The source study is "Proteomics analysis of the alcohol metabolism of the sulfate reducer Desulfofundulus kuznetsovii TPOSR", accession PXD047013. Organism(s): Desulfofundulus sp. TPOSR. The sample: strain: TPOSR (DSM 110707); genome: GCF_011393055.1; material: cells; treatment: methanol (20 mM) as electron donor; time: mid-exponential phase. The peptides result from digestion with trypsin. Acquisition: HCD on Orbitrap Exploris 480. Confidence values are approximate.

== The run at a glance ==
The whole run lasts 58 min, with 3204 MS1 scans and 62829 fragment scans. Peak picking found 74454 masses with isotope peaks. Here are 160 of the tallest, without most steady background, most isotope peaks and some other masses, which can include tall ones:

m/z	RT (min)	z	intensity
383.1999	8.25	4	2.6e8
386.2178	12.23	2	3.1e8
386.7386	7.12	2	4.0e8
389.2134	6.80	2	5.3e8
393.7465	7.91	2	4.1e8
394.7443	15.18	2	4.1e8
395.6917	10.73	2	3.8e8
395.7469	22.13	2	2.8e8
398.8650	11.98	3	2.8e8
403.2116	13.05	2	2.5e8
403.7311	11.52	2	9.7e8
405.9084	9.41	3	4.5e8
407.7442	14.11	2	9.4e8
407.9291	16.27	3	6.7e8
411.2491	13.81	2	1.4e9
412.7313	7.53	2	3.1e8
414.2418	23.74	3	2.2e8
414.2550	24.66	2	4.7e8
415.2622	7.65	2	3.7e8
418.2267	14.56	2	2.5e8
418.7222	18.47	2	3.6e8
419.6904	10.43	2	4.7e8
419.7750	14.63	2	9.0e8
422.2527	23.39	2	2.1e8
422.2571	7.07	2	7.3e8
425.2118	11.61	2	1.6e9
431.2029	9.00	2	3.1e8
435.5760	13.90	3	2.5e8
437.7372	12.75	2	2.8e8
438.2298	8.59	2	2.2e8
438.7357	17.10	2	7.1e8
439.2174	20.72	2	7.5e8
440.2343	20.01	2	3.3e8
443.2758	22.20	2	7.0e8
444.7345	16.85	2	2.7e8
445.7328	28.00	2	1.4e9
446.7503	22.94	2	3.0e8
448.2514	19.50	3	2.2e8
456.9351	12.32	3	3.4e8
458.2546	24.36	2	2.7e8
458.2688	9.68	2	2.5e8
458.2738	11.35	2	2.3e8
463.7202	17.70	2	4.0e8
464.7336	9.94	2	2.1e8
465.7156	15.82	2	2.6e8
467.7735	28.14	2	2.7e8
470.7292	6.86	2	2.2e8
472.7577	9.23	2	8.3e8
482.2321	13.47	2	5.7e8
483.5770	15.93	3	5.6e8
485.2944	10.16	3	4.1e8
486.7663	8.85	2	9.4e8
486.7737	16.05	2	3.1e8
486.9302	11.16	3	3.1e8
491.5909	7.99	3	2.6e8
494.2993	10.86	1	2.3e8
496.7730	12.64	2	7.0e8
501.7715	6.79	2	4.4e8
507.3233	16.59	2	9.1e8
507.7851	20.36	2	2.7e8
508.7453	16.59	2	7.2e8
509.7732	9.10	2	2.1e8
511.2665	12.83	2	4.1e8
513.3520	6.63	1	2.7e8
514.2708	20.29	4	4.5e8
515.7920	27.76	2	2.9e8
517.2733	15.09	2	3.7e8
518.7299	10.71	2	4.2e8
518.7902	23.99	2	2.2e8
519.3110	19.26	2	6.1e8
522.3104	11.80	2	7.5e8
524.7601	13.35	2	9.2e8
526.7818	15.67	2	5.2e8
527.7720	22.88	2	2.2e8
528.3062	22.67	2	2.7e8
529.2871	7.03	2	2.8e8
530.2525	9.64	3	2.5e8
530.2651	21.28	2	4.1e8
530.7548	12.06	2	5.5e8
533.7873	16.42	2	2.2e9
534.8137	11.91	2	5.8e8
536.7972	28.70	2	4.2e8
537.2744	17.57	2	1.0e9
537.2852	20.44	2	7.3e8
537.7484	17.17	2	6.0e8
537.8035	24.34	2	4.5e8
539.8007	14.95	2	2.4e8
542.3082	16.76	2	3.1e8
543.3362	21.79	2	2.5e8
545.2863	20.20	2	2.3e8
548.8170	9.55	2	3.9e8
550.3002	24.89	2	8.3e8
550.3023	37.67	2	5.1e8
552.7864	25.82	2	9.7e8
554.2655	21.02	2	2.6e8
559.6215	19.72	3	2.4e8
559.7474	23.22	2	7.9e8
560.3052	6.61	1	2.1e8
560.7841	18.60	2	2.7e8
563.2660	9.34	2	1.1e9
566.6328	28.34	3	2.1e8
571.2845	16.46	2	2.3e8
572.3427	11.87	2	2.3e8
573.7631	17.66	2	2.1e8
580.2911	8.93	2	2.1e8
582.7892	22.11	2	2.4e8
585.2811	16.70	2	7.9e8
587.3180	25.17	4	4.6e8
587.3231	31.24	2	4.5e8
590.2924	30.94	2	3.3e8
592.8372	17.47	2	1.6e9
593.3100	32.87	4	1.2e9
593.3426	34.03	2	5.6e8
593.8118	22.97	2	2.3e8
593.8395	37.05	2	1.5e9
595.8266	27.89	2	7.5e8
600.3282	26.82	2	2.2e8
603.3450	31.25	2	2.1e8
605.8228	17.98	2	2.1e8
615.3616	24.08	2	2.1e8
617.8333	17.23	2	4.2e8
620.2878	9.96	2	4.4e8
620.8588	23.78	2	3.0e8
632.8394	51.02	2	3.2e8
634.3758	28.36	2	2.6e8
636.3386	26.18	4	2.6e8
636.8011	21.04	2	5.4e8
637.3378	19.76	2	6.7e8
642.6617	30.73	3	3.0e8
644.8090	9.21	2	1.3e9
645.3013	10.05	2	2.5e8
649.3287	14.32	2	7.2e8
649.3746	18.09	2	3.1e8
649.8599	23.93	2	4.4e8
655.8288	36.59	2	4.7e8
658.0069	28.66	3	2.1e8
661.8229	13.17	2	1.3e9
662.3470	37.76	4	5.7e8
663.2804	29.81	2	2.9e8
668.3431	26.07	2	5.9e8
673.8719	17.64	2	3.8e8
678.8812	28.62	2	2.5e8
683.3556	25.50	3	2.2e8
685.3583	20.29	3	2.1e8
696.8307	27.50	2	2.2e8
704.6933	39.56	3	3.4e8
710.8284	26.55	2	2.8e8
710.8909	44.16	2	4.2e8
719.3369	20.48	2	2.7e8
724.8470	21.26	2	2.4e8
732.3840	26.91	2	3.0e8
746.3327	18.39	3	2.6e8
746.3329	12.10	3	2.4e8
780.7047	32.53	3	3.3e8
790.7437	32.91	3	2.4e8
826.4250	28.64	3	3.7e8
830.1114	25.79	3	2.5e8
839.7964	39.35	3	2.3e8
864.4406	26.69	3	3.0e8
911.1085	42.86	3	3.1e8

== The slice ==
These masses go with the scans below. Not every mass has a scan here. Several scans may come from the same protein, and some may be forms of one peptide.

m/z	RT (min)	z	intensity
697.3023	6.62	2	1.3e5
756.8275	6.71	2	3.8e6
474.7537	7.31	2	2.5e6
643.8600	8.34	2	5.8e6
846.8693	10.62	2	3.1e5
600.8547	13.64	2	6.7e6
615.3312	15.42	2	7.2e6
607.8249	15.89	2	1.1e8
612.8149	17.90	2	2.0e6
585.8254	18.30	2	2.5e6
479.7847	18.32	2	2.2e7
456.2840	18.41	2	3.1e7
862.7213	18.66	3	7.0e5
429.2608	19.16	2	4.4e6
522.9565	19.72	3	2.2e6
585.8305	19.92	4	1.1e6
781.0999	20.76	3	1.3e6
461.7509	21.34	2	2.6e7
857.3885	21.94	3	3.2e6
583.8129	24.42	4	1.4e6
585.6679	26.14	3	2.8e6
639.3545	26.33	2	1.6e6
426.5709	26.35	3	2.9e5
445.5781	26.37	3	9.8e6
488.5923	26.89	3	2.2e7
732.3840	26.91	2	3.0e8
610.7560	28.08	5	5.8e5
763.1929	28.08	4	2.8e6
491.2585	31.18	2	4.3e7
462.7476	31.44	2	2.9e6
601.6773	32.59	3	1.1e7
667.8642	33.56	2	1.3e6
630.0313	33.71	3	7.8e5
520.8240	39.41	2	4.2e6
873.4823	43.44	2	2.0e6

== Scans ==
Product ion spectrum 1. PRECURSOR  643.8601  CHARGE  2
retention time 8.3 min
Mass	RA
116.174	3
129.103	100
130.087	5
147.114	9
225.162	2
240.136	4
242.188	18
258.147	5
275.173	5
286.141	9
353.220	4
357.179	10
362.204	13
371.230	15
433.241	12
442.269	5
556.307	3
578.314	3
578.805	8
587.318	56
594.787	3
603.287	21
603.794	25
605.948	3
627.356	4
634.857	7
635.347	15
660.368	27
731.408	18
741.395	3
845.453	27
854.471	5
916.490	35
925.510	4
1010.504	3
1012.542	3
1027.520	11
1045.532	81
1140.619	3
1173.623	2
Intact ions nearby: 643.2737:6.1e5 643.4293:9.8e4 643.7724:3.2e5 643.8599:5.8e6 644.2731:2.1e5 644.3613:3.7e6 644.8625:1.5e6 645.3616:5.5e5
Fragment matches: 147.114 (y(1) +K); 275.173 (y(2) +Q); 362.204 (y(3) +S); 433.241 (y(4) +A); 660.368 (y(7) +GGI); 731.408 (y(8) +A); 845.453 (y(9) +N); 916.490 (y(10) +A); 1045.532 (y(11) +E); 1173.623 (y(12) +K); 587.318 (y(12)(2+)); 242.188 (b(2) +IK); 371.230 (b(3) +E); 442.269 (b(4) +A); 556.307 (b(5) +N); 627.356 (b(6) +A); 741.395 (b(8) +GG); 854.471 (b(9) +I); 925.510 (b(10) +A); 1012.542 (b(11) +S); 1140.619 (b(12) +Q); 129.103 (y(1)-H2O); 130.087 (y(1)-NH3); 258.147 (y(2)-NH3); 1027.520 (y(11)-H2O); 578.314 (y(12)-H2O(2+)); 578.805 (y(12)-NH3(2+)); 225.162 (b(2)-NH3); 353.220 (b(3)-H2O); 634.857 (p-H2O(2+)); 635.347 (p-NH3(2+))
Best match: IKEANAGGIASQK, almost certain

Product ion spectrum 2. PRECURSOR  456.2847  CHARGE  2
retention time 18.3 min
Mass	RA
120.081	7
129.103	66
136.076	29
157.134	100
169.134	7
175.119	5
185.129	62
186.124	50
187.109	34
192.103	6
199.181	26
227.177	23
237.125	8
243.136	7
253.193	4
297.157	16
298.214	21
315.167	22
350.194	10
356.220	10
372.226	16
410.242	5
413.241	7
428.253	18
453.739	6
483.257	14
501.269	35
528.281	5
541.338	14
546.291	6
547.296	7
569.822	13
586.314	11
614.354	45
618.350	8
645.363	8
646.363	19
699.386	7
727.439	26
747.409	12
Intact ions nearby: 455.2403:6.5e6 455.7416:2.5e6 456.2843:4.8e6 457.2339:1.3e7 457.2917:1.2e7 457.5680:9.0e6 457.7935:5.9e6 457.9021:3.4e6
Fragment matches: 187.109 (y(2) +PA); 372.226 (y(4) +GK); 501.269 (y(5) +E); 614.354 (y(6) +L); 727.439 (y(7) +I); 185.129 (b(2) +AI); 298.214 (b(3) +I); 483.257 (y(5)-H2O); 157.134 (a(2)); 186.124 (int. GK); 199.181 (int. II-CO); 227.177 (int. II); 243.136 (int. LE); 297.157 (int. EGK-H2O); 315.167 (int. EGK); 356.220 (int. ILE); 413.241 (int. ILEG); 428.253 (int. LEGK)
Best match: AIILEGKPA, almost certain

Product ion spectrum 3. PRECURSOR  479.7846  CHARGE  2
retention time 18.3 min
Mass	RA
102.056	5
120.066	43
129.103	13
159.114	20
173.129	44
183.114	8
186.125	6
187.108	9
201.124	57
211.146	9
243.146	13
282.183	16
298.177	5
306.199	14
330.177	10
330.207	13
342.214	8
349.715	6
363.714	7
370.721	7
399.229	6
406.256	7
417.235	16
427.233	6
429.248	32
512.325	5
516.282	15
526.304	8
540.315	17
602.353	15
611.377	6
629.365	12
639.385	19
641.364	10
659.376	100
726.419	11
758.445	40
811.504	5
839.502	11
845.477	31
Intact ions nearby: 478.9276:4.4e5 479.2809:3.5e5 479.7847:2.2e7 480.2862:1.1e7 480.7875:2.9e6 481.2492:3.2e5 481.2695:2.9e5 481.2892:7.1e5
Fragment matches: 120.066 (y(1) +T); 330.207 (y(3) +PL); 417.235 (y(4) +S); 602.353 (y(6) +GK); 659.376 (y(7) +G); 758.445 (y(8) +V); 845.477 (y(9) +S); 201.124 (b(2) +LS); 629.365 (b(7)); 726.419 (b(8) +P); 363.714 (b(8)(2+)); 839.502 (b(9) +L); 102.056 (y(1)-H2O); 399.229 (y(4)-H2O); 641.364 (y(7)-H2O); 370.721 (y(8)-H2O(2+)); 183.114 (b(2)-H2O); 282.183 (b(3)-H2O); 173.129 (a(2)); 811.504 (a(9)); 159.114 (int. SV-CO); 186.125 (int. GK); 187.108 (int. SV); 211.146 (int. PL); 243.146 (int. GGK); 298.177 (int. SPL); 330.177 (int. GGKS); 342.214 (int. VGGK)
Best match: LSVGGKSPLT, almost certain

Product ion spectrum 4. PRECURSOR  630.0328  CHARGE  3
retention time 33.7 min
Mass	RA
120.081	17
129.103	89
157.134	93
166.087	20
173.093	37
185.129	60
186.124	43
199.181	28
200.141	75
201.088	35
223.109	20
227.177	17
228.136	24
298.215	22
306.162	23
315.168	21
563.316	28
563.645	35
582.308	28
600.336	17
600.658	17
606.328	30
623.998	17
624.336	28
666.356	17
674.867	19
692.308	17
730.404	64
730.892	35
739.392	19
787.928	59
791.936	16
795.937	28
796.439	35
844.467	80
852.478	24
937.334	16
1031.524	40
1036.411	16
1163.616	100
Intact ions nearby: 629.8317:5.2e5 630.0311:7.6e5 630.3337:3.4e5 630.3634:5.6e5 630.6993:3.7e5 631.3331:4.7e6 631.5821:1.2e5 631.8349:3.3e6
Fragment matches: nothing assigned
Best match: no confident match

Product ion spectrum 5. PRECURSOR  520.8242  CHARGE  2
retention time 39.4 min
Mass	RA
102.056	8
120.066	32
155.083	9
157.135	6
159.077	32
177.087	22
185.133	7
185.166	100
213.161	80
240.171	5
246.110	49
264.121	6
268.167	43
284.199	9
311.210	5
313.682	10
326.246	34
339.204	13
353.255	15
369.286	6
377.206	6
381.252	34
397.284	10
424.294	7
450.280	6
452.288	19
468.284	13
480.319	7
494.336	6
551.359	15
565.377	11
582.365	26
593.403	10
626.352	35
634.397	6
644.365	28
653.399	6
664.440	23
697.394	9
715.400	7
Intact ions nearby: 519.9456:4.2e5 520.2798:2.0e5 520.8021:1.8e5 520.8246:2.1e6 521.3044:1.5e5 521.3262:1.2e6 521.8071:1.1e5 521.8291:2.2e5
Fragment matches: 120.066 (y(1) +T); 177.087 (y(2) +G); 264.121 (y(3) +S); 377.206 (y(4) +L); 644.365 (y(7) +PGL); 715.400 (y(8) +A); 213.161 (b(2) +LV); 326.246 (b(3) +I); 397.284 (b(4) +A); 494.336 (b(5) +P); 551.359 (b(6) +G); 664.440 (b(7) +L); 102.056 (y(1)-H2O); 159.077 (y(2)-H2O); 246.110 (y(3)-H2O); 626.352 (y(7)-H2O); 697.394 (y(8)-H2O); 185.166 (a(2)); 369.286 (a(4)); 155.083 (int. PG); 268.167 (int. PGL); 284.199 (int. VIA); 339.204 (int. IAPG); 381.252 (int. VIAP); 468.284 (int. PGLLS)
Best match: LVIAPGLLSGT, almost certain

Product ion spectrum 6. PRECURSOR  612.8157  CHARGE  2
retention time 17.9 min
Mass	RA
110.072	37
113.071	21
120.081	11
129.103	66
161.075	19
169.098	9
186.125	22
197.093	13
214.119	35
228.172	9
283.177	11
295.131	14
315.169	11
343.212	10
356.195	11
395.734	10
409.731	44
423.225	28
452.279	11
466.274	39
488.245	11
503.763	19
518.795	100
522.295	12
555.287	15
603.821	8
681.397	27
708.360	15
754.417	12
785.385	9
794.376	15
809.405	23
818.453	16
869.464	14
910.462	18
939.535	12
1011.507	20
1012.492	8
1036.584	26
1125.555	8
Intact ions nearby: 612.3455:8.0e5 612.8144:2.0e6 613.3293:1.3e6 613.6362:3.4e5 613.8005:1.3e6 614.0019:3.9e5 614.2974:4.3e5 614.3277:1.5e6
Fragment matches: 295.131 (y(2) +FE); 423.225 (y(3) +K); 522.295 (y(4) +V); 708.360 (y(6) +GE); 809.405 (y(7) +T); 910.462 (y(8) +T); 1011.507 (y(9) +T); 1125.555 (y(10) +N); 214.119 (b(2) +VN); 315.169 (b(3) +T); 197.093 (b(2)-NH3); 186.125 (a(2)); 120.081 (F immonium)
Best match: VNTTTGEVKFE, highly likely

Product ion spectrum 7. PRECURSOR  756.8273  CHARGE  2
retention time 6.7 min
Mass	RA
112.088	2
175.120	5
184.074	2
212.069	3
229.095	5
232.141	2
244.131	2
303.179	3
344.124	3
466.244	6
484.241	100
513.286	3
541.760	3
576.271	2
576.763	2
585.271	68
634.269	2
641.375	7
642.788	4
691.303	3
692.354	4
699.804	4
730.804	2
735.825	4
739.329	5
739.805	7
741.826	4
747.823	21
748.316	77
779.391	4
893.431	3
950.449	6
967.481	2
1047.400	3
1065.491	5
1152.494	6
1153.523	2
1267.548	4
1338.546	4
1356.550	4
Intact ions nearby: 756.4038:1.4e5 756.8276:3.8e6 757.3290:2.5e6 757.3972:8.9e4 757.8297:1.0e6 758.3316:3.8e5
Fragment matches: 175.120 (y(1) +R); 232.141 (y(2) +G); 303.179 (y(3) +A); 466.244 (y(4) +Y); 967.481 (y(9)); 484.241 (y(9)(2+)); 541.760 (y(10)(2+) +D); 585.271 (y(11)(2+) +S); 642.788 (y(12)(2+) +D); 699.804 (y(13)(2+) +N); 229.095 (b(2) +NN); 344.124 (b(3) +D); 1047.400 (b(10)); 1338.546 (b(13) +YAG); 692.354 (y(6)-NH3); 779.391 (y(7)-NH3); 893.431 (y(8)-NH3); 950.449 (y(9)-NH3); 1065.491 (y(10)-NH3); 1152.494 (y(11)-NH3); 576.271 (y(11)-H2O(2+)); 576.763 (y(11)-NH3(2+)); 1267.548 (y(12)-NH3); 634.269 (y(12)-NH3(2+)); 691.303 (y(13)-NH3(2+)); 212.069 (b(2)-NH3); 747.823 (p-H2O(2+)); 748.316 (p-NH3(2+)); 112.088 (R-NH3 immonium)
Best match: NNDSDGNSSRYAGR, almost certain

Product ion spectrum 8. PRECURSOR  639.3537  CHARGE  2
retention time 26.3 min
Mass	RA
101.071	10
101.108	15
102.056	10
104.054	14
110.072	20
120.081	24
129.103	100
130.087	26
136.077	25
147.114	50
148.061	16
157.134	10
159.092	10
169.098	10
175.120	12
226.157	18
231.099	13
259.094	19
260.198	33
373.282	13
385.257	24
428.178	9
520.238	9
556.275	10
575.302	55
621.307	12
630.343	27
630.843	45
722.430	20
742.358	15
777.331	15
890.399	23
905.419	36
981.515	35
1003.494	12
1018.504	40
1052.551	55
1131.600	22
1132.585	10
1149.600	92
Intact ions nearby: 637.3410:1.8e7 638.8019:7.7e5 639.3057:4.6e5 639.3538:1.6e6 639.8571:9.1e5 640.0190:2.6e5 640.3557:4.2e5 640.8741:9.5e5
Fragment matches: 147.114 (y(1) +K); 260.198 (y(2) +L); 373.282 (y(3) +L); 722.430 (y(5) +WY); 981.515 (y(8) +GSD); 1052.551 (y(9) +A); 1149.600 (y(10) +P); 575.302 (y(10)(2+)); 226.157 (b(2) +KP); 556.275 (b(6)); 742.358 (b(7) +W); 905.419 (b(8) +Y); 1018.504 (b(9) +L); 1131.600 (b(10) +L); 129.103 (y(1)-H2O); 130.087 (y(1)-NH3); 1132.585 (y(10)-NH3); 101.108 (a(1)); 630.343 (p-H2O(2+)); 630.843 (p-NH3(2+)); 169.098 (int. PA); 428.178 (int. PAGSD); 136.077 (Y immonium); 159.092 (W immonium)
Best match: KPAGSDWYLLK, almost certain

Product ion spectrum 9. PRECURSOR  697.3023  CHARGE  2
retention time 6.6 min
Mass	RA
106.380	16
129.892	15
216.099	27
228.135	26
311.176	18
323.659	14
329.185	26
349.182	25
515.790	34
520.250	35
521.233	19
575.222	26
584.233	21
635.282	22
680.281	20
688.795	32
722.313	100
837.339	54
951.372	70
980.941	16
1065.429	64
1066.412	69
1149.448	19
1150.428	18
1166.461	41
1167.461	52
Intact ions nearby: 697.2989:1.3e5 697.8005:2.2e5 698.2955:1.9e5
Fragment matches: 349.182 (y(3) +SSR); 520.250 (y(5) +GN); 635.282 (y(6) +D); 722.313 (y(7) +S); 837.339 (y(8) +D); 951.372 (y(9) +N); 1065.429 (y(10) +N); 1166.461 (y(11) +T); 228.135 (b(3) +AGV); 329.185 (b(4) +T); 1149.448 (y(11)-NH3); 575.222 (y(11)-NH3(2+)); 311.176 (b(4)-H2O); 688.795 (p-NH3(2+)); 216.099 (int. TN); 1167.461 (y(11) 13C)
Best match: AGVTNNDSDGNSSR, almost certain

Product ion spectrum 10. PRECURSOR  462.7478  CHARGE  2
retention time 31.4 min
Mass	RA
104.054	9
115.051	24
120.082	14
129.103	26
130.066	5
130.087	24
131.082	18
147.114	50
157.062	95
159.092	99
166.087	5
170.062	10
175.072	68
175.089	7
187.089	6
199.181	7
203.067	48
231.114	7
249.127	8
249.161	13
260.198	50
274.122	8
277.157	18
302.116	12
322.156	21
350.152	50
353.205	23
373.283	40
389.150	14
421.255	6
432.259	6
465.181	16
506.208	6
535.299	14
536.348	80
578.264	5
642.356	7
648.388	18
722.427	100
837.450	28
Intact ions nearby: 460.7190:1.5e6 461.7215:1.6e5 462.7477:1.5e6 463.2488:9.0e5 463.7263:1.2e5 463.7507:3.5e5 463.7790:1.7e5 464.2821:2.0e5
Compared with scan 8, this peptide measures about 353.21 Da lighter. Recurring here: scan 8's y(1), y(2), y(3) and y(5). Moved by the same mass: that scan's b(6) to 203.067 (b(2) here), b(7) to 389.150 (b(3) here).
Fragment matches: 147.114 (y(1) +K); 260.198 (y(2) +L); 373.283 (y(3) +L); 536.348 (y(4) +Y); 722.427 (y(5) +W); 837.450 (y(6) +D); 203.067 (b(2) +SD); 389.150 (b(3) +W); 129.103 (y(1)-H2O); 130.087 (y(1)-NH3); 353.205 (y(5)-NH3(2+)); 175.072 (a(2)); 249.161 (int. YL-CO); 274.122 (int. DW-CO); 277.157 (int. YL); 302.116 (int. DW); 322.156 (int. WY-CO); 350.152 (int. WY); 465.181 (int. DWY); 578.264 (int. DWYL); 159.092 (W immonium)
Best match: SDWYLLK, almost certain

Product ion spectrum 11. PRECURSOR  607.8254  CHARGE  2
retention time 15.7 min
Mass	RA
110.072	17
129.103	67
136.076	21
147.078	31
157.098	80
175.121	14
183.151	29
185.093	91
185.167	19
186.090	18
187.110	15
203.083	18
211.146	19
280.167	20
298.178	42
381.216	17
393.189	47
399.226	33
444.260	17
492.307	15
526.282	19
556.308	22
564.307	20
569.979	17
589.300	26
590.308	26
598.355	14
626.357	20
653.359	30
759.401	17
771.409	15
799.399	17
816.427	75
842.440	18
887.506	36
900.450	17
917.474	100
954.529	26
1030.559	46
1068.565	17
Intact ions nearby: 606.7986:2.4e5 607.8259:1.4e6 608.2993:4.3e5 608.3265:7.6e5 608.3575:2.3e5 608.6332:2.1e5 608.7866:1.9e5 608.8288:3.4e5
Fragment matches: 147.078 (y(2) +AG); 589.300 (y(6)); 759.401 (y(8) +GI); 816.427 (y(9) +G); 917.474 (y(10) +T); 1030.559 (y(11) +L); 564.307 (y(12)(2+) +P); 185.093 (b(2) +SP); 298.178 (b(3) +L); 399.226 (b(4) +T); 626.357 (b(7) +GGI); 954.529 (b(10) +KEA); 1068.565 (b(11) +N); 799.399 (y(9)-NH3); 900.450 (y(10)-NH3); 280.167 (b(3)-H2O); 381.216 (b(4)-H2O); 526.282 (b(11)-NH3(2+)); 157.098 (a(2)); 598.355 (a(7)); 183.151 (int. PL-CO); 186.090 (int. AN); 211.146 (int. PL)
Best match: SPLTGGIKEANAG, almost certain

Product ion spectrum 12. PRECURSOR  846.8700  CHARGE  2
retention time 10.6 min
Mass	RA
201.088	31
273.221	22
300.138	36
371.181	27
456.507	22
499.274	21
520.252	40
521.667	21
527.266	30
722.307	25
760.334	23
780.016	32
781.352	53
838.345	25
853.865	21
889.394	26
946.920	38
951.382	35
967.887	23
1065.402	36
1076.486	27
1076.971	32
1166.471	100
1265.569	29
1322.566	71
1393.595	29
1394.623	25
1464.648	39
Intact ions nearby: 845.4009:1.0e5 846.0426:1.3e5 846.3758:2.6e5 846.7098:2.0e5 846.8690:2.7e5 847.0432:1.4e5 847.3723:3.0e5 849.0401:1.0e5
Compared with scan 9, the neutral mass is about 299.14 Da heavier. Shared peaks include scan 9's y(5), y(7), y(9) and y(11). Shifted by that mass: that scan's b(3) to 527.266 (b(6) here).
Fragment matches: 520.252 (y(5)); 722.307 (y(7) +SD); 951.382 (y(9) +ND); 1065.402 (y(10) +N); 1166.471 (y(11) +T); 1322.566 (y(13) +GV); 1393.595 (y(14) +A); 1464.648 (y(15) +A); 781.352 (y(16)(2+) +P); 300.138 (b(3) +MPA); 371.181 (b(4) +A); 527.266 (b(6) +GV); 499.274 (a(6)); 838.345 (p-NH3(2+))
Best match: MPAAGVTNNDSDGNSSR, almost certain

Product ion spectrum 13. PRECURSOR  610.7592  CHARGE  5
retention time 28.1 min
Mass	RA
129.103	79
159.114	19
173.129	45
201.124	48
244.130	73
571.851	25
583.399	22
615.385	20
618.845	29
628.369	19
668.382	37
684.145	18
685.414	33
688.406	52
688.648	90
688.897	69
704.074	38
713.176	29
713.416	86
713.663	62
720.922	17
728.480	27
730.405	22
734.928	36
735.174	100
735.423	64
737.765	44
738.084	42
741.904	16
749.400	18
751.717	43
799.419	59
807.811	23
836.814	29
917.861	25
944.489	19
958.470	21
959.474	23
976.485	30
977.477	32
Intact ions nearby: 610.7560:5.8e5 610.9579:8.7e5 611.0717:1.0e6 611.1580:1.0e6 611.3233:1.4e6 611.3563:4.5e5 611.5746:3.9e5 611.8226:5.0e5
Fragment matches: 159.114 (y(3)(2+) +GIK); 615.385 (y(6) +ANL); 728.480 (y(7) +L); 571.851 (y(11)(2+)); 685.414 (y(14)(2+) +GGI); 628.369 (y(19)(3+)); 704.074 (y(22)(3+) +GGI); 737.765 (y(23)(3+) +T); 807.811 (y(25)(3+) +PL); 836.814 (y(26)(3+) +S); 201.124 (b(2) +LS); 129.103 (y(1)-H2O); 173.129 (a(2)); 244.130 (int. SVG)
Best match: LSVGGKSPLTGGIKEANAGGIASQKLANLGIK, highly likely

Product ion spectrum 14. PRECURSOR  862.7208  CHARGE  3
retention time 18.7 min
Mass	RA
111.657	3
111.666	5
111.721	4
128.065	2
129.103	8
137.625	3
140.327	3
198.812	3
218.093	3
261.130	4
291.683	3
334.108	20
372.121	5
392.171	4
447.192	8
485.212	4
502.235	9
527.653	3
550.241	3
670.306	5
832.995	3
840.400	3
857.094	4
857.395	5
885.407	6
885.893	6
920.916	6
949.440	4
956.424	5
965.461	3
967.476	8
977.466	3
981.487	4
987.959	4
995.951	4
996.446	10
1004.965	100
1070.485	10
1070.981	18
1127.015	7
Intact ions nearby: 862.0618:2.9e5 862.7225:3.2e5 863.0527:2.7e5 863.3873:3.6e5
Fragment matches: 967.476 (y(9)); 885.407 (y(17)(2+)); 920.916 (y(18)(2+) +A); 956.424 (y(19)(2+) +A); 1004.965 (y(20)(2+) +P); 1070.485 (y(21)(2+) +M); 1127.015 (y(22)(2+) +L); 334.108 (b(3) +GEM[Oxidation]); 447.192 (b(4) +L); 995.951 (y(20)-H2O(2+)); 996.446 (y(20)-NH3(2+)); 261.130 (int. M[Oxidation]L); 392.171 (int. M[Oxidation]LM); 1070.981 (y(21)(2+) 13C)
Best match: GEM[Oxidation]LMPAAGVTNNDSDGNSSRYAGR, highly likely

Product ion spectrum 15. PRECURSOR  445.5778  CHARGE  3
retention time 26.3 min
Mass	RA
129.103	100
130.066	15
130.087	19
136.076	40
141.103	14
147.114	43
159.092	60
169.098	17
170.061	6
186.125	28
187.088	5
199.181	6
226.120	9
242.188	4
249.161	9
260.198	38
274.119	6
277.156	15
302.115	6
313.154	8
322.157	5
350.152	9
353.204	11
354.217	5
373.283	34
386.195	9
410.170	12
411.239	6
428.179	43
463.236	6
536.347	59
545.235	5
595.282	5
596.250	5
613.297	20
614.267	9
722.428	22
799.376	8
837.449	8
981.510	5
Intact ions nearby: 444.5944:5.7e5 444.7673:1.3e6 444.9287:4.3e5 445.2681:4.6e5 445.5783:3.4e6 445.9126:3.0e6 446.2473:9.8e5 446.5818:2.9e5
Against scan 8, the neutral mass is about 57.02 Da heavier. Shared peaks include scan 8's y(1), y(2), y(3), y(5) and y(8). Shifted by that mass: scan 8's b(6) to 613.297 (b(7) here), b(7) to 799.376 (b(8) here).
Fragment matches: 147.114 (y(1) +K); 260.198 (y(2) +L); 373.283 (y(3) +L); 536.347 (y(4) +Y); 722.428 (y(5) +W); 837.449 (y(6) +D); 981.510 (y(8) +GS); 186.125 (b(2) +GK); 354.217 (b(4) +PA); 411.239 (b(5) +G); 613.297 (b(7) +SD); 799.376 (b(8) +W); 129.103 (y(1)-H2O); 130.087 (y(1)-NH3); 242.188 (y(2)-H2O); 353.204 (y(5)-NH3(2+)); 169.098 (b(2)-NH3); 595.282 (b(7)-H2O); 226.120 (int. PAG); 249.161 (int. YL-CO); 274.119 (int. DW-CO); 277.156 (int. YL); 302.115 (int. DW); 313.154 (int. PAGS); 322.157 (int. WY-CO); 350.152 (int. WY); 428.179 (int. PAGSD); 463.236 (int. WYL); 136.076 (Y immonium); 159.092 (W immonium)
Best match: GKPAGSDWYLLK, almost certain

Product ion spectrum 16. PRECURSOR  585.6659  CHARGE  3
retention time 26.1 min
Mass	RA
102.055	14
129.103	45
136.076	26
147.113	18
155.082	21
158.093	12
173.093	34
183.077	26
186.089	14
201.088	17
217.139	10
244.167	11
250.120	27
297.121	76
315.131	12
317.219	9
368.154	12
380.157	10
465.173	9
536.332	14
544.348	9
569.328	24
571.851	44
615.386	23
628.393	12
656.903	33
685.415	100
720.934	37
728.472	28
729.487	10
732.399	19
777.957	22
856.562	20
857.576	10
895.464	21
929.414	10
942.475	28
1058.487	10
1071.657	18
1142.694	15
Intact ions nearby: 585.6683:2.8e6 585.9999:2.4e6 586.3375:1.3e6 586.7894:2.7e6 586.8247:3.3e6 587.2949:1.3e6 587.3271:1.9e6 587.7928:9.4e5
Compared with scan 13, this peptide measures about 1294.78 Da lighter. The peaks in common include that scan's y(6), y(7), y(11)(2+) and y(14)(2+).
Fragment matches: 147.113 (y(1) +K); 317.219 (y(3) +GI); 544.348 (y(5) +NL); 615.386 (y(6) +A); 728.472 (y(7) +L); 856.562 (y(8) +K); 1071.657 (y(10) +SQ); 536.332 (y(10)(2+)); 1142.694 (y(11) +A); 571.851 (y(11)(2+)); 628.393 (y(12)(2+) +I); 656.903 (y(13)(2+) +G); 685.415 (y(14)(2+) +G); 720.934 (y(15)(2+) +A); 777.957 (y(16)(2+) +N); 201.088 (b(2) +EA); 315.131 (b(3) +N); 129.103 (y(1)-H2O); 183.077 (b(2)-H2O); 297.121 (b(3)-H2O); 102.055 (a(1)); 173.093 (a(2)); 158.093 (int. AN-CO); 186.089 (int. AN)
Best match: EANAGGIASQKLANLGIK, almost certain

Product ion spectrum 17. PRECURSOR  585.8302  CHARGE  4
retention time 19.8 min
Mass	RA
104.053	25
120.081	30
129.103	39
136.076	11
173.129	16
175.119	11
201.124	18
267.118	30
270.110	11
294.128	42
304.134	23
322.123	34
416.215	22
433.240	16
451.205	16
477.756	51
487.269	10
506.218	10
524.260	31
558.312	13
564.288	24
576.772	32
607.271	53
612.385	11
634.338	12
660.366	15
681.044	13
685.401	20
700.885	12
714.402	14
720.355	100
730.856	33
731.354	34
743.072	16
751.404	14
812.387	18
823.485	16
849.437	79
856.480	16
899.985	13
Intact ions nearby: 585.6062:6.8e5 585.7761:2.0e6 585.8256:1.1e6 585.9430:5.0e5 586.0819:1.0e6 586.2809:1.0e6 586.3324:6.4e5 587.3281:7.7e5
Fragment matches: 433.240 (y(4)); 660.366 (y(7) +GGI); 700.885 (y(15)(2+)); 751.404 (y(16)(2+) +T); 856.480 (y(18)(2+) +PL); 899.985 (y(19)(2+) +S); 681.044 (y(22)(3+) +GGK); 743.072 (y(24)(3+) +SV); 201.124 (b(2) +LS); 129.103 (y(1)-H2O); 416.215 (y(4)-NH3); 173.129 (a(2))
Best match: LSVGGKSPLTGGIKEANAGGIASQK, highly likely

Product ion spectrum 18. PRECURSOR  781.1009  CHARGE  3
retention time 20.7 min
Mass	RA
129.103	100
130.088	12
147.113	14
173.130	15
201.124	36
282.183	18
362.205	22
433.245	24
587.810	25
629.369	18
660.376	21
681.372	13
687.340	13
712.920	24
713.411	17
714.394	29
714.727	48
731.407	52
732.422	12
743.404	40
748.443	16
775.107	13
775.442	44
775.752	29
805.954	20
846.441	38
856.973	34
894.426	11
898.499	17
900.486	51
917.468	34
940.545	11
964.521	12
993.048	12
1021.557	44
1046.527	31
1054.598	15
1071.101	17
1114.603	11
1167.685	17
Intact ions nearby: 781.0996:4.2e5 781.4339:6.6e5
Against scan 17, the neutral mass is about 0.99 Da heavier. Recurring here: that scan's b(2), y(4) and y(7). Moved by the same mass, divided by the ion's charge: scan 17's y(18)(2+) to 856.973, y(19)(2+) to 900.486, y(22)(3+) to 681.372, y(24)(3+) to 743.404.
Fragment matches: 147.113 (y(1) +K); 362.205 (y(3) +SQ); 433.245 (y(4) +A); 660.376 (y(7) +GGI); 731.407 (y(8) +A); 846.441 (y(9) +N[Deamidated]); 917.468 (y(10) +A); 1046.527 (y(11) +E); 587.810 (y(12)(2+) +K); 856.973 (y(18)(2+)); 900.486 (y(19)(2+) +S); 964.521 (y(20)(2+) +K); 993.048 (y(21)(2+) +G); 1021.557 (y(22)(2+) +G); 681.372 (y(22)(3+)); 1071.101 (y(23)(2+) +V); 1114.603 (y(24)(2+) +S); 743.404 (y(24)(3+)); 201.124 (b(2) +LS); 629.369 (b(7)); 940.545 (b(10) +PLT); 1054.598 (b(12) +GG); 1167.685 (b(13) +I); 712.920 (b(15)(2+) +KE); 748.443 (b(16)(2+) +A); 805.954 (b(17)(2+) +N[Deamidated]); 898.499 (b(20)(2+) +AGG); 129.103 (y(1)-H2O); 130.088 (y(1)-NH3); 713.411 (y(8)-H2O); 714.394 (y(8)-NH3); 282.183 (b(3)-H2O); 173.130 (a(2)); 775.107 (p-H2O(3+)); 775.442 (p-NH3(3+))
Best match: LSVGGKSPLTGGIKEAN[Deamidated]AGGIASQK, almost certain

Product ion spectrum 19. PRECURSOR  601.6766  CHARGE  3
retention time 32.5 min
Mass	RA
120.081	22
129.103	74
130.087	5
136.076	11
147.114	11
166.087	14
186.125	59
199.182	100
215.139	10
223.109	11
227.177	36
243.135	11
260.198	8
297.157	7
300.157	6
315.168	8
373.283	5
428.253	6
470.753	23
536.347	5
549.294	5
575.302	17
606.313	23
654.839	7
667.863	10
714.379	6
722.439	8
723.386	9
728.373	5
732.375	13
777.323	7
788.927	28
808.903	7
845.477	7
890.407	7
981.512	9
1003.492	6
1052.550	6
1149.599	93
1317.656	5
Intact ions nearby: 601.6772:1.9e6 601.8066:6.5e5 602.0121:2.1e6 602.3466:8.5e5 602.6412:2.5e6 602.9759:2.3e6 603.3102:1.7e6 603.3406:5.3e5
Relative to scan 15, this peptide measures about 468.30 Da heavier. Shared peaks include scan 15's y(1), y(2), y(3), y(4) and y(8).
Fragment matches: 147.114 (y(1) +K); 260.198 (y(2) +L); 373.283 (y(3) +L); 536.347 (y(4) +Y); 981.512 (y(8)); 1052.550 (y(9) +A); 1149.599 (y(10) +P); 575.302 (y(10)(2+)); 667.863 (y(12)(2+) +GK); 788.927 (y(14)(2+) +LE); 845.477 (y(15)(2+) +I); 227.177 (b(2) +II); 129.103 (y(1)-H2O); 130.087 (y(1)-NH3); 723.386 (y(13)-H2O(2+)); 199.182 (a(2)); 186.125 (int. GK); 215.139 (int. LE-CO); 243.135 (int. LE); 297.157 (int. EGK-H2O); 300.157 (int. LEG); 315.168 (int. EGK); 428.253 (int. LEGK); 136.076 (Y immonium)
Best match: IILEGKPAGSDWYLLK, almost certain

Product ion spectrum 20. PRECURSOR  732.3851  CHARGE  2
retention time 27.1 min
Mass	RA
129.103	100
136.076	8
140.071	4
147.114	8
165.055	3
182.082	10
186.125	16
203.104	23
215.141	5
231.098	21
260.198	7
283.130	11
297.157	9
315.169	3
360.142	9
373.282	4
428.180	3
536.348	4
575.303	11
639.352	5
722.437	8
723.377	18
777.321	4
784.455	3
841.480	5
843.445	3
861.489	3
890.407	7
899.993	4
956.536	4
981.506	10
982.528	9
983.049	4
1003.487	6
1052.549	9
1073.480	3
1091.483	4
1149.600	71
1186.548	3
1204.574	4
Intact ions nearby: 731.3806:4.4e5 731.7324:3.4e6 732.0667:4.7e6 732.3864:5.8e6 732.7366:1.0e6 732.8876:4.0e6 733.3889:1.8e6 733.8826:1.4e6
Against scan 15, this peptide measures about 129.04 Da heavier. Recurring here: scan 15's y(1), y(2), y(3), y(4) and y(8). Moved by the same mass: that scan's b(2) to 315.169 (b(3) here).
Fragment matches: 147.114 (y(1) +K); 260.198 (y(2) +L); 373.282 (y(3) +L); 536.348 (y(4) +Y); 981.506 (y(8)); 1052.549 (y(9) +A); 1149.600 (y(10) +P); 575.303 (y(10)(2+)); 639.352 (y(11)(2+) +K); 315.169 (b(3) +EGK); 1091.483 (b(10)); 1204.574 (b(11) +L); 129.103 (y(1)-H2O); 297.157 (b(3)-H2O); 1073.480 (b(10)-H2O); 1186.548 (b(11)-H2O); 723.377 (p-H2O(2+)); 186.125 (int. GK); 428.180 (int. PAGSD); 136.076 (Y immonium)
Best match: EGKPAGSDWYLLK, almost certain

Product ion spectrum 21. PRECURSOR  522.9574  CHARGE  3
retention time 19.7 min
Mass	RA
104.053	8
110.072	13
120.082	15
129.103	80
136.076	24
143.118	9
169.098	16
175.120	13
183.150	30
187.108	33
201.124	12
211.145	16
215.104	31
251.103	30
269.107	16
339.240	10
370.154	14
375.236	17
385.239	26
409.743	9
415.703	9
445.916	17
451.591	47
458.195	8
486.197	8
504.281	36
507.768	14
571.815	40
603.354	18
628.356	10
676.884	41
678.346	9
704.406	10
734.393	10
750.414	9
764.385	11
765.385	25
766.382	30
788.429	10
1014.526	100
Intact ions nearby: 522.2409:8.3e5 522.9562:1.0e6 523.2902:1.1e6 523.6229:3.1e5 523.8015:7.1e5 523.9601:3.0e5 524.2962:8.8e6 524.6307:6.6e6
Fragment matches: 175.120 (y(1) +R); 375.236 (y(3) +LS); 504.281 (y(4) +E); 603.354 (y(5) +V); 788.429 (y(7) +GQ); 1014.526 (y(9) +PE); 507.768 (y(9)(2+)); 571.815 (y(10)(2+) +K); 628.356 (y(11)(2+) +L); 676.884 (y(12)(2+) +P); 451.591 (y(12)(3+)); 734.393 (y(13)(2+) +D); 215.104 (b(2) +VD); 187.108 (a(2)); 183.150 (int. PL-CO); 201.124 (int. LS); 211.145 (int. PL); 339.240 (int. PLK)
Best match: VDPLKPEGQVELSR, almost certain

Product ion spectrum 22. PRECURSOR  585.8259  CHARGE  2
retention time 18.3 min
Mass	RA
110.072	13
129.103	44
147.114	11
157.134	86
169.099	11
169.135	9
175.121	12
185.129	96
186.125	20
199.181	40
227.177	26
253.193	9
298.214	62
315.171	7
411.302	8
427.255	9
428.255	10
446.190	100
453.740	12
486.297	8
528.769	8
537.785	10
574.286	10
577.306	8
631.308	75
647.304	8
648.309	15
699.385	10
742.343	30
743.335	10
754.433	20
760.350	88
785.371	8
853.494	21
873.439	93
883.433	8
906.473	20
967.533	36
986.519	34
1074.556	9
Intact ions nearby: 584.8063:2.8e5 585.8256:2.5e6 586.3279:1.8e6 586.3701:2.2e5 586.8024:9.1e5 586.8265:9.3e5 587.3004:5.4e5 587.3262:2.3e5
Compared with scan 2, this peptide measures about 259.08 Da heavier. The peaks in common include scan 2's b(2) and b(3). Shifted by that mass: that scan's y(2) to 446.190 (y(5) here), y(4) to 631.308 (y(7) here), y(5) to 760.350 (y(8) here), y(6) to 873.439 (y(9) here), y(7) to 986.519 (y(10) here).
Fragment matches: 446.190 (y(5)); 574.286 (y(6) +K); 631.308 (y(7) +G); 760.350 (y(8) +E); 873.439 (y(9) +L); 986.519 (y(10) +I); 185.129 (b(2) +AI); 298.214 (b(3) +I); 411.302 (b(4) +L); 742.343 (y(8)-H2O); 157.134 (a(2)); 577.306 (p-NH3(2+)); 169.099 (int. PA); 186.125 (int. GK); 199.181 (int. II-CO); 227.177 (int. II); 428.255 (int. LEGK)
Best match: AIILEGKPAGSD, almost certain

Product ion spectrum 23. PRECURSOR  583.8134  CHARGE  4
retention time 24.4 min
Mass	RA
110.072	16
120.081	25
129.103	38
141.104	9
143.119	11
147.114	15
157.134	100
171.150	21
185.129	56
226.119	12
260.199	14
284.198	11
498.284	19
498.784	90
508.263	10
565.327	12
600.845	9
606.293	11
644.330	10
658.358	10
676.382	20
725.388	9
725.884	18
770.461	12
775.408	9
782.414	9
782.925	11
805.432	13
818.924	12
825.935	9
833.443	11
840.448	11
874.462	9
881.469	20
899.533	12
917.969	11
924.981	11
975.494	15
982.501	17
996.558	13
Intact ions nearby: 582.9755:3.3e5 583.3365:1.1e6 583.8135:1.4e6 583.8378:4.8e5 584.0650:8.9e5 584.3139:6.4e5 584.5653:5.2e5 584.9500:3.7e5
Fragment matches: 147.114 (y(1) +K); 676.382 (y(5)); 775.408 (y(13)(2+)); 825.935 (y(14)(2+) +T); 874.462 (y(15)(2+) +P); 917.969 (y(16)(2+) +S); 975.494 (y(17)(2+) +D); 185.129 (b(2) +AI); 284.198 (b(3) +V); 129.103 (y(1)-H2O); 157.134 (a(2)); 120.081 (F immonium)
Best match: AIVVDSPTTFDAPVKDPQ[Deamidated]RFK, highly likely

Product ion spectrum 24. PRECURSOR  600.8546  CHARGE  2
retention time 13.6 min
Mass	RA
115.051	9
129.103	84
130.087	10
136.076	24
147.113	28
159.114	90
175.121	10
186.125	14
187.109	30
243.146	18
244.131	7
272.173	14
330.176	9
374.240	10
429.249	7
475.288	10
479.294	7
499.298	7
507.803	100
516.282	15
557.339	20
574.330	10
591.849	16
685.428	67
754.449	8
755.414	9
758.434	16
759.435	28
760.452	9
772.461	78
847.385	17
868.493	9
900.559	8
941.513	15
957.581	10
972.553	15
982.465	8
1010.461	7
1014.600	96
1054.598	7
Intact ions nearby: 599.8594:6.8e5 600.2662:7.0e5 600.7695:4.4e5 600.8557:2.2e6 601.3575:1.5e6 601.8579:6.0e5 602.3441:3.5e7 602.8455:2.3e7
Fragment matches: 147.113 (y(1) +K); 374.240 (y(4) +GGI); 475.288 (y(5) +T); 685.428 (y(7) +PL); 772.461 (y(8) +S); 900.559 (y(9) +K); 957.581 (y(10) +G); 479.294 (y(10)(2+)); 1014.600 (y(11) +G); 507.803 (y(11)(2+)); 557.339 (y(12)(2+) +V); 187.109 (b(2) +SV); 244.131 (b(3) +G); 429.249 (b(5) +GK); 516.282 (b(6) +S); 941.513 (b(11)); 1054.598 (b(12) +I); 129.103 (y(1)-H2O); 130.087 (y(1)-NH3); 754.449 (y(8)-H2O); 159.114 (a(2)); 591.849 (p-H2O(2+)); 115.051 (int. GG); 186.125 (int. GK); 243.146 (int. GGK); 330.176 (int. GGKS)
Best match: SVGGKSPLTGGIK, almost certain

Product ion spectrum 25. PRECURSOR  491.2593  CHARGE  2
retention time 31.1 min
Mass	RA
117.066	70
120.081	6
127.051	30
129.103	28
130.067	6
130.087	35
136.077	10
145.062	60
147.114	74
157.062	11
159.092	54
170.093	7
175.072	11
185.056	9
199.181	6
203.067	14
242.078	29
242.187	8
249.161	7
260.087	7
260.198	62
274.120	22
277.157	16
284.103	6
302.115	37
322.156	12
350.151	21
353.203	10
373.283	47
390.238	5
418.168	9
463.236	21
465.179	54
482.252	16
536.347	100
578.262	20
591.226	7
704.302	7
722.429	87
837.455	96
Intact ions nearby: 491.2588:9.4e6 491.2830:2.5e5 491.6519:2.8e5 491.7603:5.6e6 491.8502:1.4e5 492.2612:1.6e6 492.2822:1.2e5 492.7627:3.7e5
Against scan 10, the neutral mass is about 57.02 Da heavier. Recurring here: that scan's y(1), y(2), y(3), y(4), y(5) and y(6). Moved by the same mass: scan 10's b(2) to 260.087 (b(3) here).
Fragment matches: 147.114 (y(1) +K); 260.198 (y(2) +L); 373.283 (y(3) +L); 536.347 (y(4) +Y); 722.429 (y(5) +W); 837.455 (y(6) +D); 145.062 (b(2) +GS); 260.087 (b(3) +D); 129.103 (y(1)-H2O); 130.087 (y(1)-NH3); 242.187 (y(2)-H2O); 353.203 (y(5)-NH3(2+)); 127.051 (b(2)-H2O); 242.078 (b(3)-H2O); 591.226 (b(5)-H2O); 704.302 (b(6)-H2O); 117.066 (a(2)); 482.252 (p-H2O(2+)); 175.072 (int. SD-CO); 185.056 (int. SD-H2O); 203.067 (int. SD); 249.161 (int. YL-CO); 274.120 (int. DW-CO); 277.157 (int. YL); 302.115 (int. DW); 322.156 (int. WY-CO); 350.151 (int. WY); 390.238 (int. YLL); 463.236 (int. WYL); 465.179 (int. DWY); 578.262 (int. DWYL); 136.077 (Y immonium); 159.092 (W immonium)
Best match: GSDWYLLK, almost certain

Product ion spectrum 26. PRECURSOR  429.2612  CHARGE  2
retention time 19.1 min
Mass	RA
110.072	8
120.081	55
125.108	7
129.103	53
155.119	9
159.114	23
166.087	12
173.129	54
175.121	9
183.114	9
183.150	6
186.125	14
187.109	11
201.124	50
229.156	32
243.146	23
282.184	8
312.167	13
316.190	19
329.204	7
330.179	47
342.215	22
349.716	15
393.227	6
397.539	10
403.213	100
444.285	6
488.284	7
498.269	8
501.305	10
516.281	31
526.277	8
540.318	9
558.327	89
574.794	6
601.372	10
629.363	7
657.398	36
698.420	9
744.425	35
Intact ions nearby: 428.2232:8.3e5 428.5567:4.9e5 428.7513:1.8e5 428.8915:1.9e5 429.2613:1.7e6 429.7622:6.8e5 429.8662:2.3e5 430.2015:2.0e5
Against scan 3, this peptide measures about 101.05 Da lighter. Shared peaks include that scan's b(2) and b(7). Shifted by that mass: that scan's y(3) to 229.156 (y(2) here), y(4) to 316.190 (y(3) here), y(6) to 501.305 (y(5) here), y(7) to 558.327 (y(6) here), y(8) to 657.398 (y(7) here).
Fragment matches: 229.156 (y(2) +PL); 316.190 (y(3) +S); 444.285 (y(4) +K); 501.305 (y(5) +G); 558.327 (y(6) +G); 657.398 (y(7) +V); 329.204 (y(7)(2+)); 744.425 (y(8) +S); 201.124 (b(2) +LS); 629.363 (b(7)); 540.318 (y(6)-H2O); 183.114 (b(2)-H2O); 282.184 (b(3)-H2O); 173.129 (a(2)); 601.372 (a(7)); 159.114 (int. SV-CO); 186.125 (int. GK); 187.109 (int. SV); 243.146 (int. GGK); 330.179 (int. GGKS); 342.215 (int. VGGK)
Best match: LSVGGKSPL, almost certain

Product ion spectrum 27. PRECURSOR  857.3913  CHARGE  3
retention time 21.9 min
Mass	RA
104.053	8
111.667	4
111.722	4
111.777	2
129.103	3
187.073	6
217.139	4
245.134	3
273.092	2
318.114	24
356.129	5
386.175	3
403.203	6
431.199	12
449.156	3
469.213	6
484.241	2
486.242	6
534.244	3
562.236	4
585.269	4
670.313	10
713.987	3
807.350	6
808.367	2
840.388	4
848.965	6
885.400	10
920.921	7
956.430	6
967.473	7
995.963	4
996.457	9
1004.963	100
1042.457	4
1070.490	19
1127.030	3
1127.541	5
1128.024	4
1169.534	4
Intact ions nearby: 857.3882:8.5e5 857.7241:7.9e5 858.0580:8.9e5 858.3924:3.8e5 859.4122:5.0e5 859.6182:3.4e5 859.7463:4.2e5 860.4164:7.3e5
Compared with scan 14, this peptide measures about 15.99 Da lighter. Shared peaks include that scan's y(9), y(17)(2+), y(18)(2+), y(19)(2+), y(20)(2+), y(21)(2+) and y(22)(2+). Shifted by that mass: that scan's b(3) to 318.114, b(4) to 431.199.
Fragment matches: 967.473 (y(9)); 484.241 (y(9)(2+)); 1169.534 (y(11) +SD); 585.269 (y(11)(2+)); 807.350 (y(15)(2+)); 885.400 (y(17)(2+) +GV); 920.921 (y(18)(2+) +A); 956.430 (y(19)(2+) +A); 1004.963 (y(20)(2+) +P); 1070.490 (y(21)(2+) +M); 1127.030 (y(22)(2+) +L); 187.073 (b(2) +GE); 318.114 (b(3) +M); 431.199 (b(4) +L); 562.236 (b(5) +M); 995.963 (y(20)-H2O(2+)); 996.457 (y(20)-NH3(2+)); 840.388 (b(9)-H2O); 403.203 (a(4)); 534.244 (a(5)); 217.139 (int. ML-CO); 245.134 (int. ML); 104.053 (M immonium); 1127.541 (y(22)(2+) 13C)
Best match: GEMLMPAAGVTNNDSDGNSSRYAGR, highly likely

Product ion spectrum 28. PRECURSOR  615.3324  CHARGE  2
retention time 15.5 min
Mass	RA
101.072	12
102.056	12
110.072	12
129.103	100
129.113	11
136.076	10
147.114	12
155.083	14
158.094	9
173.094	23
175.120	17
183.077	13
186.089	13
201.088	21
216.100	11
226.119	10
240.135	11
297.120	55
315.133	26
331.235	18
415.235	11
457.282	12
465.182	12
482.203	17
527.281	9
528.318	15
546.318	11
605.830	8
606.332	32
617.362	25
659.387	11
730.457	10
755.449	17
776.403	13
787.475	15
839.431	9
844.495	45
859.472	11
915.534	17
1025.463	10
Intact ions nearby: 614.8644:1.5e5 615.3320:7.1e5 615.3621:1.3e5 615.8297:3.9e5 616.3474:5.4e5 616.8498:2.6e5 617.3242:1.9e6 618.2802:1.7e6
Relative to scan 16, the neutral mass is about 525.33 Da lighter. The peaks in common include scan 16's b(2) and b(3). Shifted by that mass: that scan's y(8) to 331.235 (y(3) here), y(10) to 546.318 (y(5) here), y(11) to 617.362 (y(6) here).
Fragment matches: 331.235 (y(3) +KLA); 546.318 (y(5) +SQ); 617.362 (y(6) +A); 730.457 (y(7) +I); 787.475 (y(8) +G); 844.495 (y(9) +G); 915.534 (y(10) +A); 201.088 (b(2) +EA); 315.133 (b(3) +N); 528.318 (y(5)-H2O); 183.077 (b(2)-H2O); 297.120 (b(3)-H2O); 482.203 (b(6)-H2O); 102.056 (a(1)); 173.094 (a(2)); 606.332 (p-H2O(2+)); 158.094 (int. AN-CO); 186.089 (int. AN); 216.100 (int. SQ); 415.235 (int. ASQK); 457.282 (int. SQKL); 101.072 (Q immonium)
Best match: EANAGGIASQKLA, almost certain

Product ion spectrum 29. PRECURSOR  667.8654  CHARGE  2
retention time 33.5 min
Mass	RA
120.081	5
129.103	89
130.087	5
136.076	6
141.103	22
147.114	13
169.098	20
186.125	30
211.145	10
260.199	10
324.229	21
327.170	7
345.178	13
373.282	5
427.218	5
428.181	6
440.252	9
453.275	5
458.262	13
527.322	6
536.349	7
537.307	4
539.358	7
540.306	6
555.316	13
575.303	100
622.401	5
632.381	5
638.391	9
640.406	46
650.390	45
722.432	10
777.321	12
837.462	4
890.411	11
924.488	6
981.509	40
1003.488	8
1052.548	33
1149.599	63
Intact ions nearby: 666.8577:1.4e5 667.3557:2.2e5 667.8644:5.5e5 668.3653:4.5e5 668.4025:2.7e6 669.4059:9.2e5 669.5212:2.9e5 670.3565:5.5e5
Same neutral mass as scan 15, in a different charge state, but 7 min later. Recurring here: that scan's b(2), y(1), y(2), y(3), y(4), y(5), y(6) and y(8).
Fragment matches: 147.114 (y(1) +K); 260.199 (y(2) +L); 373.282 (y(3) +L); 536.349 (y(4) +Y); 722.432 (y(5) +W); 837.462 (y(6) +D); 924.488 (y(7) +S); 981.509 (y(8) +G); 1052.548 (y(9) +A); 1149.599 (y(10) +P); 575.303 (y(10)(2+)); 186.125 (b(2) +GK); 129.103 (y(1)-H2O); 130.087 (y(1)-NH3); 169.098 (b(2)-NH3); 428.181 (int. PAGSD); 136.076 (Y immonium)
Best match: GKPAGSDWYLLK, almost certain

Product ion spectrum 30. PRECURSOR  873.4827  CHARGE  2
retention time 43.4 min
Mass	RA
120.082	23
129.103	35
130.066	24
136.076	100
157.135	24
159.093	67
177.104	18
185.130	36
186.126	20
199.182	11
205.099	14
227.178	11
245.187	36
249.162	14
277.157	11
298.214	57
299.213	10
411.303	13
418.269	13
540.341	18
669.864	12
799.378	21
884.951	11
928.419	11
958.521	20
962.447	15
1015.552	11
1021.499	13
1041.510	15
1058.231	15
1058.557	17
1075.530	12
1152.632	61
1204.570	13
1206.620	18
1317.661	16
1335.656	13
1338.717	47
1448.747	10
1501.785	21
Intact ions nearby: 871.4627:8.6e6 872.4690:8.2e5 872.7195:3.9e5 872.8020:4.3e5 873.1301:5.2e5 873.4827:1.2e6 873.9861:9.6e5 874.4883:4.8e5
Relative to scan 22, this peptide measures about 575.31 Da heavier. The peaks in common include that scan's b(2), b(3) and b(4). Shifted by that mass: that scan's y(5) to 1021.499 (y(9) here), y(7) to 1206.620 (y(11) here), y(8) to 1335.656 (y(12) here), y(9) to 1448.747 (y(13) here).
Fragment matches: 245.187 (y(2) +LL); 1021.499 (y(9)); 1206.620 (y(11) +GK); 1335.656 (y(12) +E); 1448.747 (y(13) +L); 185.130 (b(2) +AI); 298.214 (b(3) +I); 411.303 (b(4) +L); 540.341 (b(5) +E); 1152.632 (b(12)); 1338.717 (b(13) +W); 669.864 (b(13)(2+)); 1501.785 (b(14) +Y); 227.178 (y(2)-H2O); 1317.661 (y(12)-H2O); 157.135 (a(2)); 186.126 (int. GK); 249.162 (int. YL-CO); 277.157 (int. YL); 136.076 (Y immonium); 159.093 (W immonium)
Best match: AIILEGKPAGSDWYLL, almost certain

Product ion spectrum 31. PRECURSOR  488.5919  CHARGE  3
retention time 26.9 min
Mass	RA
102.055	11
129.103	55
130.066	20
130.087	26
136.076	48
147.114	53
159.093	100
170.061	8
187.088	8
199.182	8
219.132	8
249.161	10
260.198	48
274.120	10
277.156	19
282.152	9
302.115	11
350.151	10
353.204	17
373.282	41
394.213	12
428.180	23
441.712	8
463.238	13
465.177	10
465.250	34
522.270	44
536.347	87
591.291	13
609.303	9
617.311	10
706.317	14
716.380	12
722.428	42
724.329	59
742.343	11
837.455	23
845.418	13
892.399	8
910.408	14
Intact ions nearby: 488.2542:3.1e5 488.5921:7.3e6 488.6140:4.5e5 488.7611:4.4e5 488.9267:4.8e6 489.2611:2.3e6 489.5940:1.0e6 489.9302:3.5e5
The same neutral mass as scan 20, at another charge and at about the same time. Recurring here: scan 20's y(1), y(2), y(3) and y(4).
Fragment matches: 147.114 (y(1) +K); 260.198 (y(2) +L); 373.282 (y(3) +L); 536.347 (y(4) +Y); 722.428 (y(5) +W); 837.455 (y(6) +D); 742.343 (b(8)); 129.103 (y(1)-H2O); 130.087 (y(1)-NH3); 353.204 (y(5)-NH3(2+)); 394.213 (b(4)-H2O); 465.250 (b(5)-H2O); 522.270 (b(6)-H2O); 609.303 (b(7)-H2O); 724.329 (b(8)-H2O); 910.408 (b(9)-H2O); 102.055 (a(1)); 249.161 (int. YL-CO); 274.120 (int. DW-CO); 277.156 (int. YL); 302.115 (int. DW); 350.151 (int. WY); 428.180 (int. PAGSD); 463.238 (int. WYL); 465.177 (int. DWY); 136.076 (Y immonium); 159.093 (W immonium)
Best match: EGKPAGSDWYLLK, almost certain

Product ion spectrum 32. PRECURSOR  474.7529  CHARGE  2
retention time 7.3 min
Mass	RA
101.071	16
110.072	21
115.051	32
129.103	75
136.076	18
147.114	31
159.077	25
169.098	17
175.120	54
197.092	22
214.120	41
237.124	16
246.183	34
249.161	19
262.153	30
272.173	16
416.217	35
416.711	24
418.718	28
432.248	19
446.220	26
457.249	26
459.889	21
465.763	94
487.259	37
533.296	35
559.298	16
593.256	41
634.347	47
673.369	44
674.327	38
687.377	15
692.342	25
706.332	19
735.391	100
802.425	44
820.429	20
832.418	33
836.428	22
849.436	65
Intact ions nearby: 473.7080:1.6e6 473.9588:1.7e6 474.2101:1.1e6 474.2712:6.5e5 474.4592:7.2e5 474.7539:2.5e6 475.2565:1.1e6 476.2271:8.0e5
Against scan 6, the neutral mass is about 276.13 Da lighter. The peaks in common include that scan's b(2). Moved by the same mass: that scan's y(8) to 634.347 (y(6) here), y(9) to 735.391 (y(7) here), y(10) to 849.436 (y(8) here).
Fragment matches: 147.114 (y(1) +K); 246.183 (y(2) +V); 432.248 (y(4) +GE); 533.296 (y(5) +T); 634.347 (y(6) +T); 735.391 (y(7) +T); 849.436 (y(8) +N); 214.120 (b(2) +VN); 416.217 (b(4) +TT); 129.103 (y(1)-H2O); 416.711 (y(8)-NH3(2+)); 197.092 (b(2)-NH3)
Best match: VNTTTGEVK, highly likely

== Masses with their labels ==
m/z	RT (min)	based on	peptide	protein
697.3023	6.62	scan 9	AGVTNNDSDGNSSR	a variant or close relative of Aldehyde:ferredoxin oxidoreductase (A0A1M6EA57)
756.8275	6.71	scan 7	NNDSDGNSSRYAGR	a variant or close relative of Aldehyde:ferredoxin oxidoreductase (A0A1M6EA57)
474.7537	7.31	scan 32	VNTTTGEVK	Aldehyde:ferredoxin oxidoreductase (A0A1M6EA57)
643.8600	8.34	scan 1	IKEANAGGIASQK	Aldehyde:ferredoxin oxidoreductase (A0A1M6EA57)
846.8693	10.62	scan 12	MPAAGVTNNDSDGNSSR	a variant or close relative of Aldehyde:ferredoxin oxidoreductase (A0A1M6EA57)
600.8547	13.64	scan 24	SVGGKSPLTGGIK	Aldehyde:ferredoxin oxidoreductase (A0A1M6EA57)
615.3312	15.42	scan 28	EANAGGIASQKLA	Aldehyde:ferredoxin oxidoreductase (A0A1M6EA57)
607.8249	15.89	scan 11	SPLTGGIKEANAG	Aldehyde:ferredoxin oxidoreductase (A0A1M6EA57)
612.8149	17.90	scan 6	VNTTTGEVKFE	Aldehyde:ferredoxin oxidoreductase (A0A1M6EA57)
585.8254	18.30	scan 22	AIILEGKPAGSD	Aldehyde:ferredoxin oxidoreductase (A0A1M6EA57)
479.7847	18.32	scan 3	LSVGGKSPLT	Aldehyde:ferredoxin oxidoreductase (A0A1M6EA57)
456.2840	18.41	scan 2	AIILEGKPA	Aldehyde:ferredoxin oxidoreductase (A0A1M6EA57)
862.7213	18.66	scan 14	GEM[Oxidation]LMPAAGVTNNDSDGNSSRYAGR	a variant or close relative of Aldehyde:ferredoxin oxidoreductase (A0A1M6EA57)
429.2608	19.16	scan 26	LSVGGKSPL	Aldehyde:ferredoxin oxidoreductase (A0A1M6EA57)
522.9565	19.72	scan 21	VDPLKPEGQVELSR	a variant or close relative of Aldehyde:ferredoxin oxidoreductase (A0A1M6EA57)
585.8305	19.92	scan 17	LSVGGKSPLTGGIKEANAGGIASQK	Aldehyde:ferredoxin oxidoreductase (A0A1M6EA57)
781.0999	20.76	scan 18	LSVGGKSPLTGGIKEAN[Deamidated]AGGIASQK	Aldehyde:ferredoxin oxidoreductase (A0A1M6EA57)
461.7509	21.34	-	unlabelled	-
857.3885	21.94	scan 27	GEMLMPAAGVTNNDSDGNSSRYAGR	a variant or close relative of Aldehyde:ferredoxin oxidoreductase (A0A1M6EA57)
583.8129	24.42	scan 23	AIVVDSPTTFDAPVKDPQ[Deamidated]RFK	a variant or close relative of Aldehyde:ferredoxin oxidoreductase (A0A1M6EA57)
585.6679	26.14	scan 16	EANAGGIASQKLANLGIK	Aldehyde:ferredoxin oxidoreductase (A0A1M6EA57)
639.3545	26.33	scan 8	KPAGSDWYLLK	Aldehyde:ferredoxin oxidoreductase (A0A1M6EA57)
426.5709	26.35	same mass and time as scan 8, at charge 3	KPAGSDWYLLK	Aldehyde:ferredoxin oxidoreductase (A0A1M6EA57)
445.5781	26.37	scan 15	GKPAGSDWYLLK	Aldehyde:ferredoxin oxidoreductase (A0A1M6EA57)
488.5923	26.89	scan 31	EGKPAGSDWYLLK	Aldehyde:ferredoxin oxidoreductase (A0A1M6EA57)
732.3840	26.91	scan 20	EGKPAGSDWYLLK	Aldehyde:ferredoxin oxidoreductase (A0A1M6EA57)
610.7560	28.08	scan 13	LSVGGKSPLTGGIKEANAGGIASQKLANLGIK	Aldehyde:ferredoxin oxidoreductase (A0A1M6EA57)
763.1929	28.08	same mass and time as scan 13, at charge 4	LSVGGKSPLTGGIKEANAGGIASQKLANLGIK	Aldehyde:ferredoxin oxidoreductase (A0A1M6EA57)
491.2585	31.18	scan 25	GSDWYLLK	Aldehyde:ferredoxin oxidoreductase (A0A1M6EA57)
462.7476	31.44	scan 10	SDWYLLK	Aldehyde:ferredoxin oxidoreductase (A0A1M6EA57)
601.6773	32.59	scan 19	IILEGKPAGSDWYLLK	Aldehyde:ferredoxin oxidoreductase (A0A1M6EA57)
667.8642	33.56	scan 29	GKPAGSDWYLLK	Aldehyde:ferredoxin oxidoreductase (A0A1M6EA57)
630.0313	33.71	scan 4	unlabelled	-
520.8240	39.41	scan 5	LVIAPGLLSGT	Aldehyde:ferredoxin oxidoreductase (A0A1M6EA57)
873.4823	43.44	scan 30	AIILEGKPAGSDWYLL	Aldehyde:ferredoxin oxidoreductase (A0A1M6EA57)

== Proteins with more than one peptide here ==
- Scans 1, 2, 3, 5, 6, 7, 8, 9, 10, 11, 12, 13, 14, 15, 16, 17, 18, 19, 20, 21, 22, 23, 24, 25, 26, 27, 28, 29, 30, 31 and 32: 27 peptides of Aldehyde:ferredoxin oxidoreductase (SAMN02745219_01163, A0A1M6EA57, Desulfofundulus thermosubterraneus) or of its close relatives.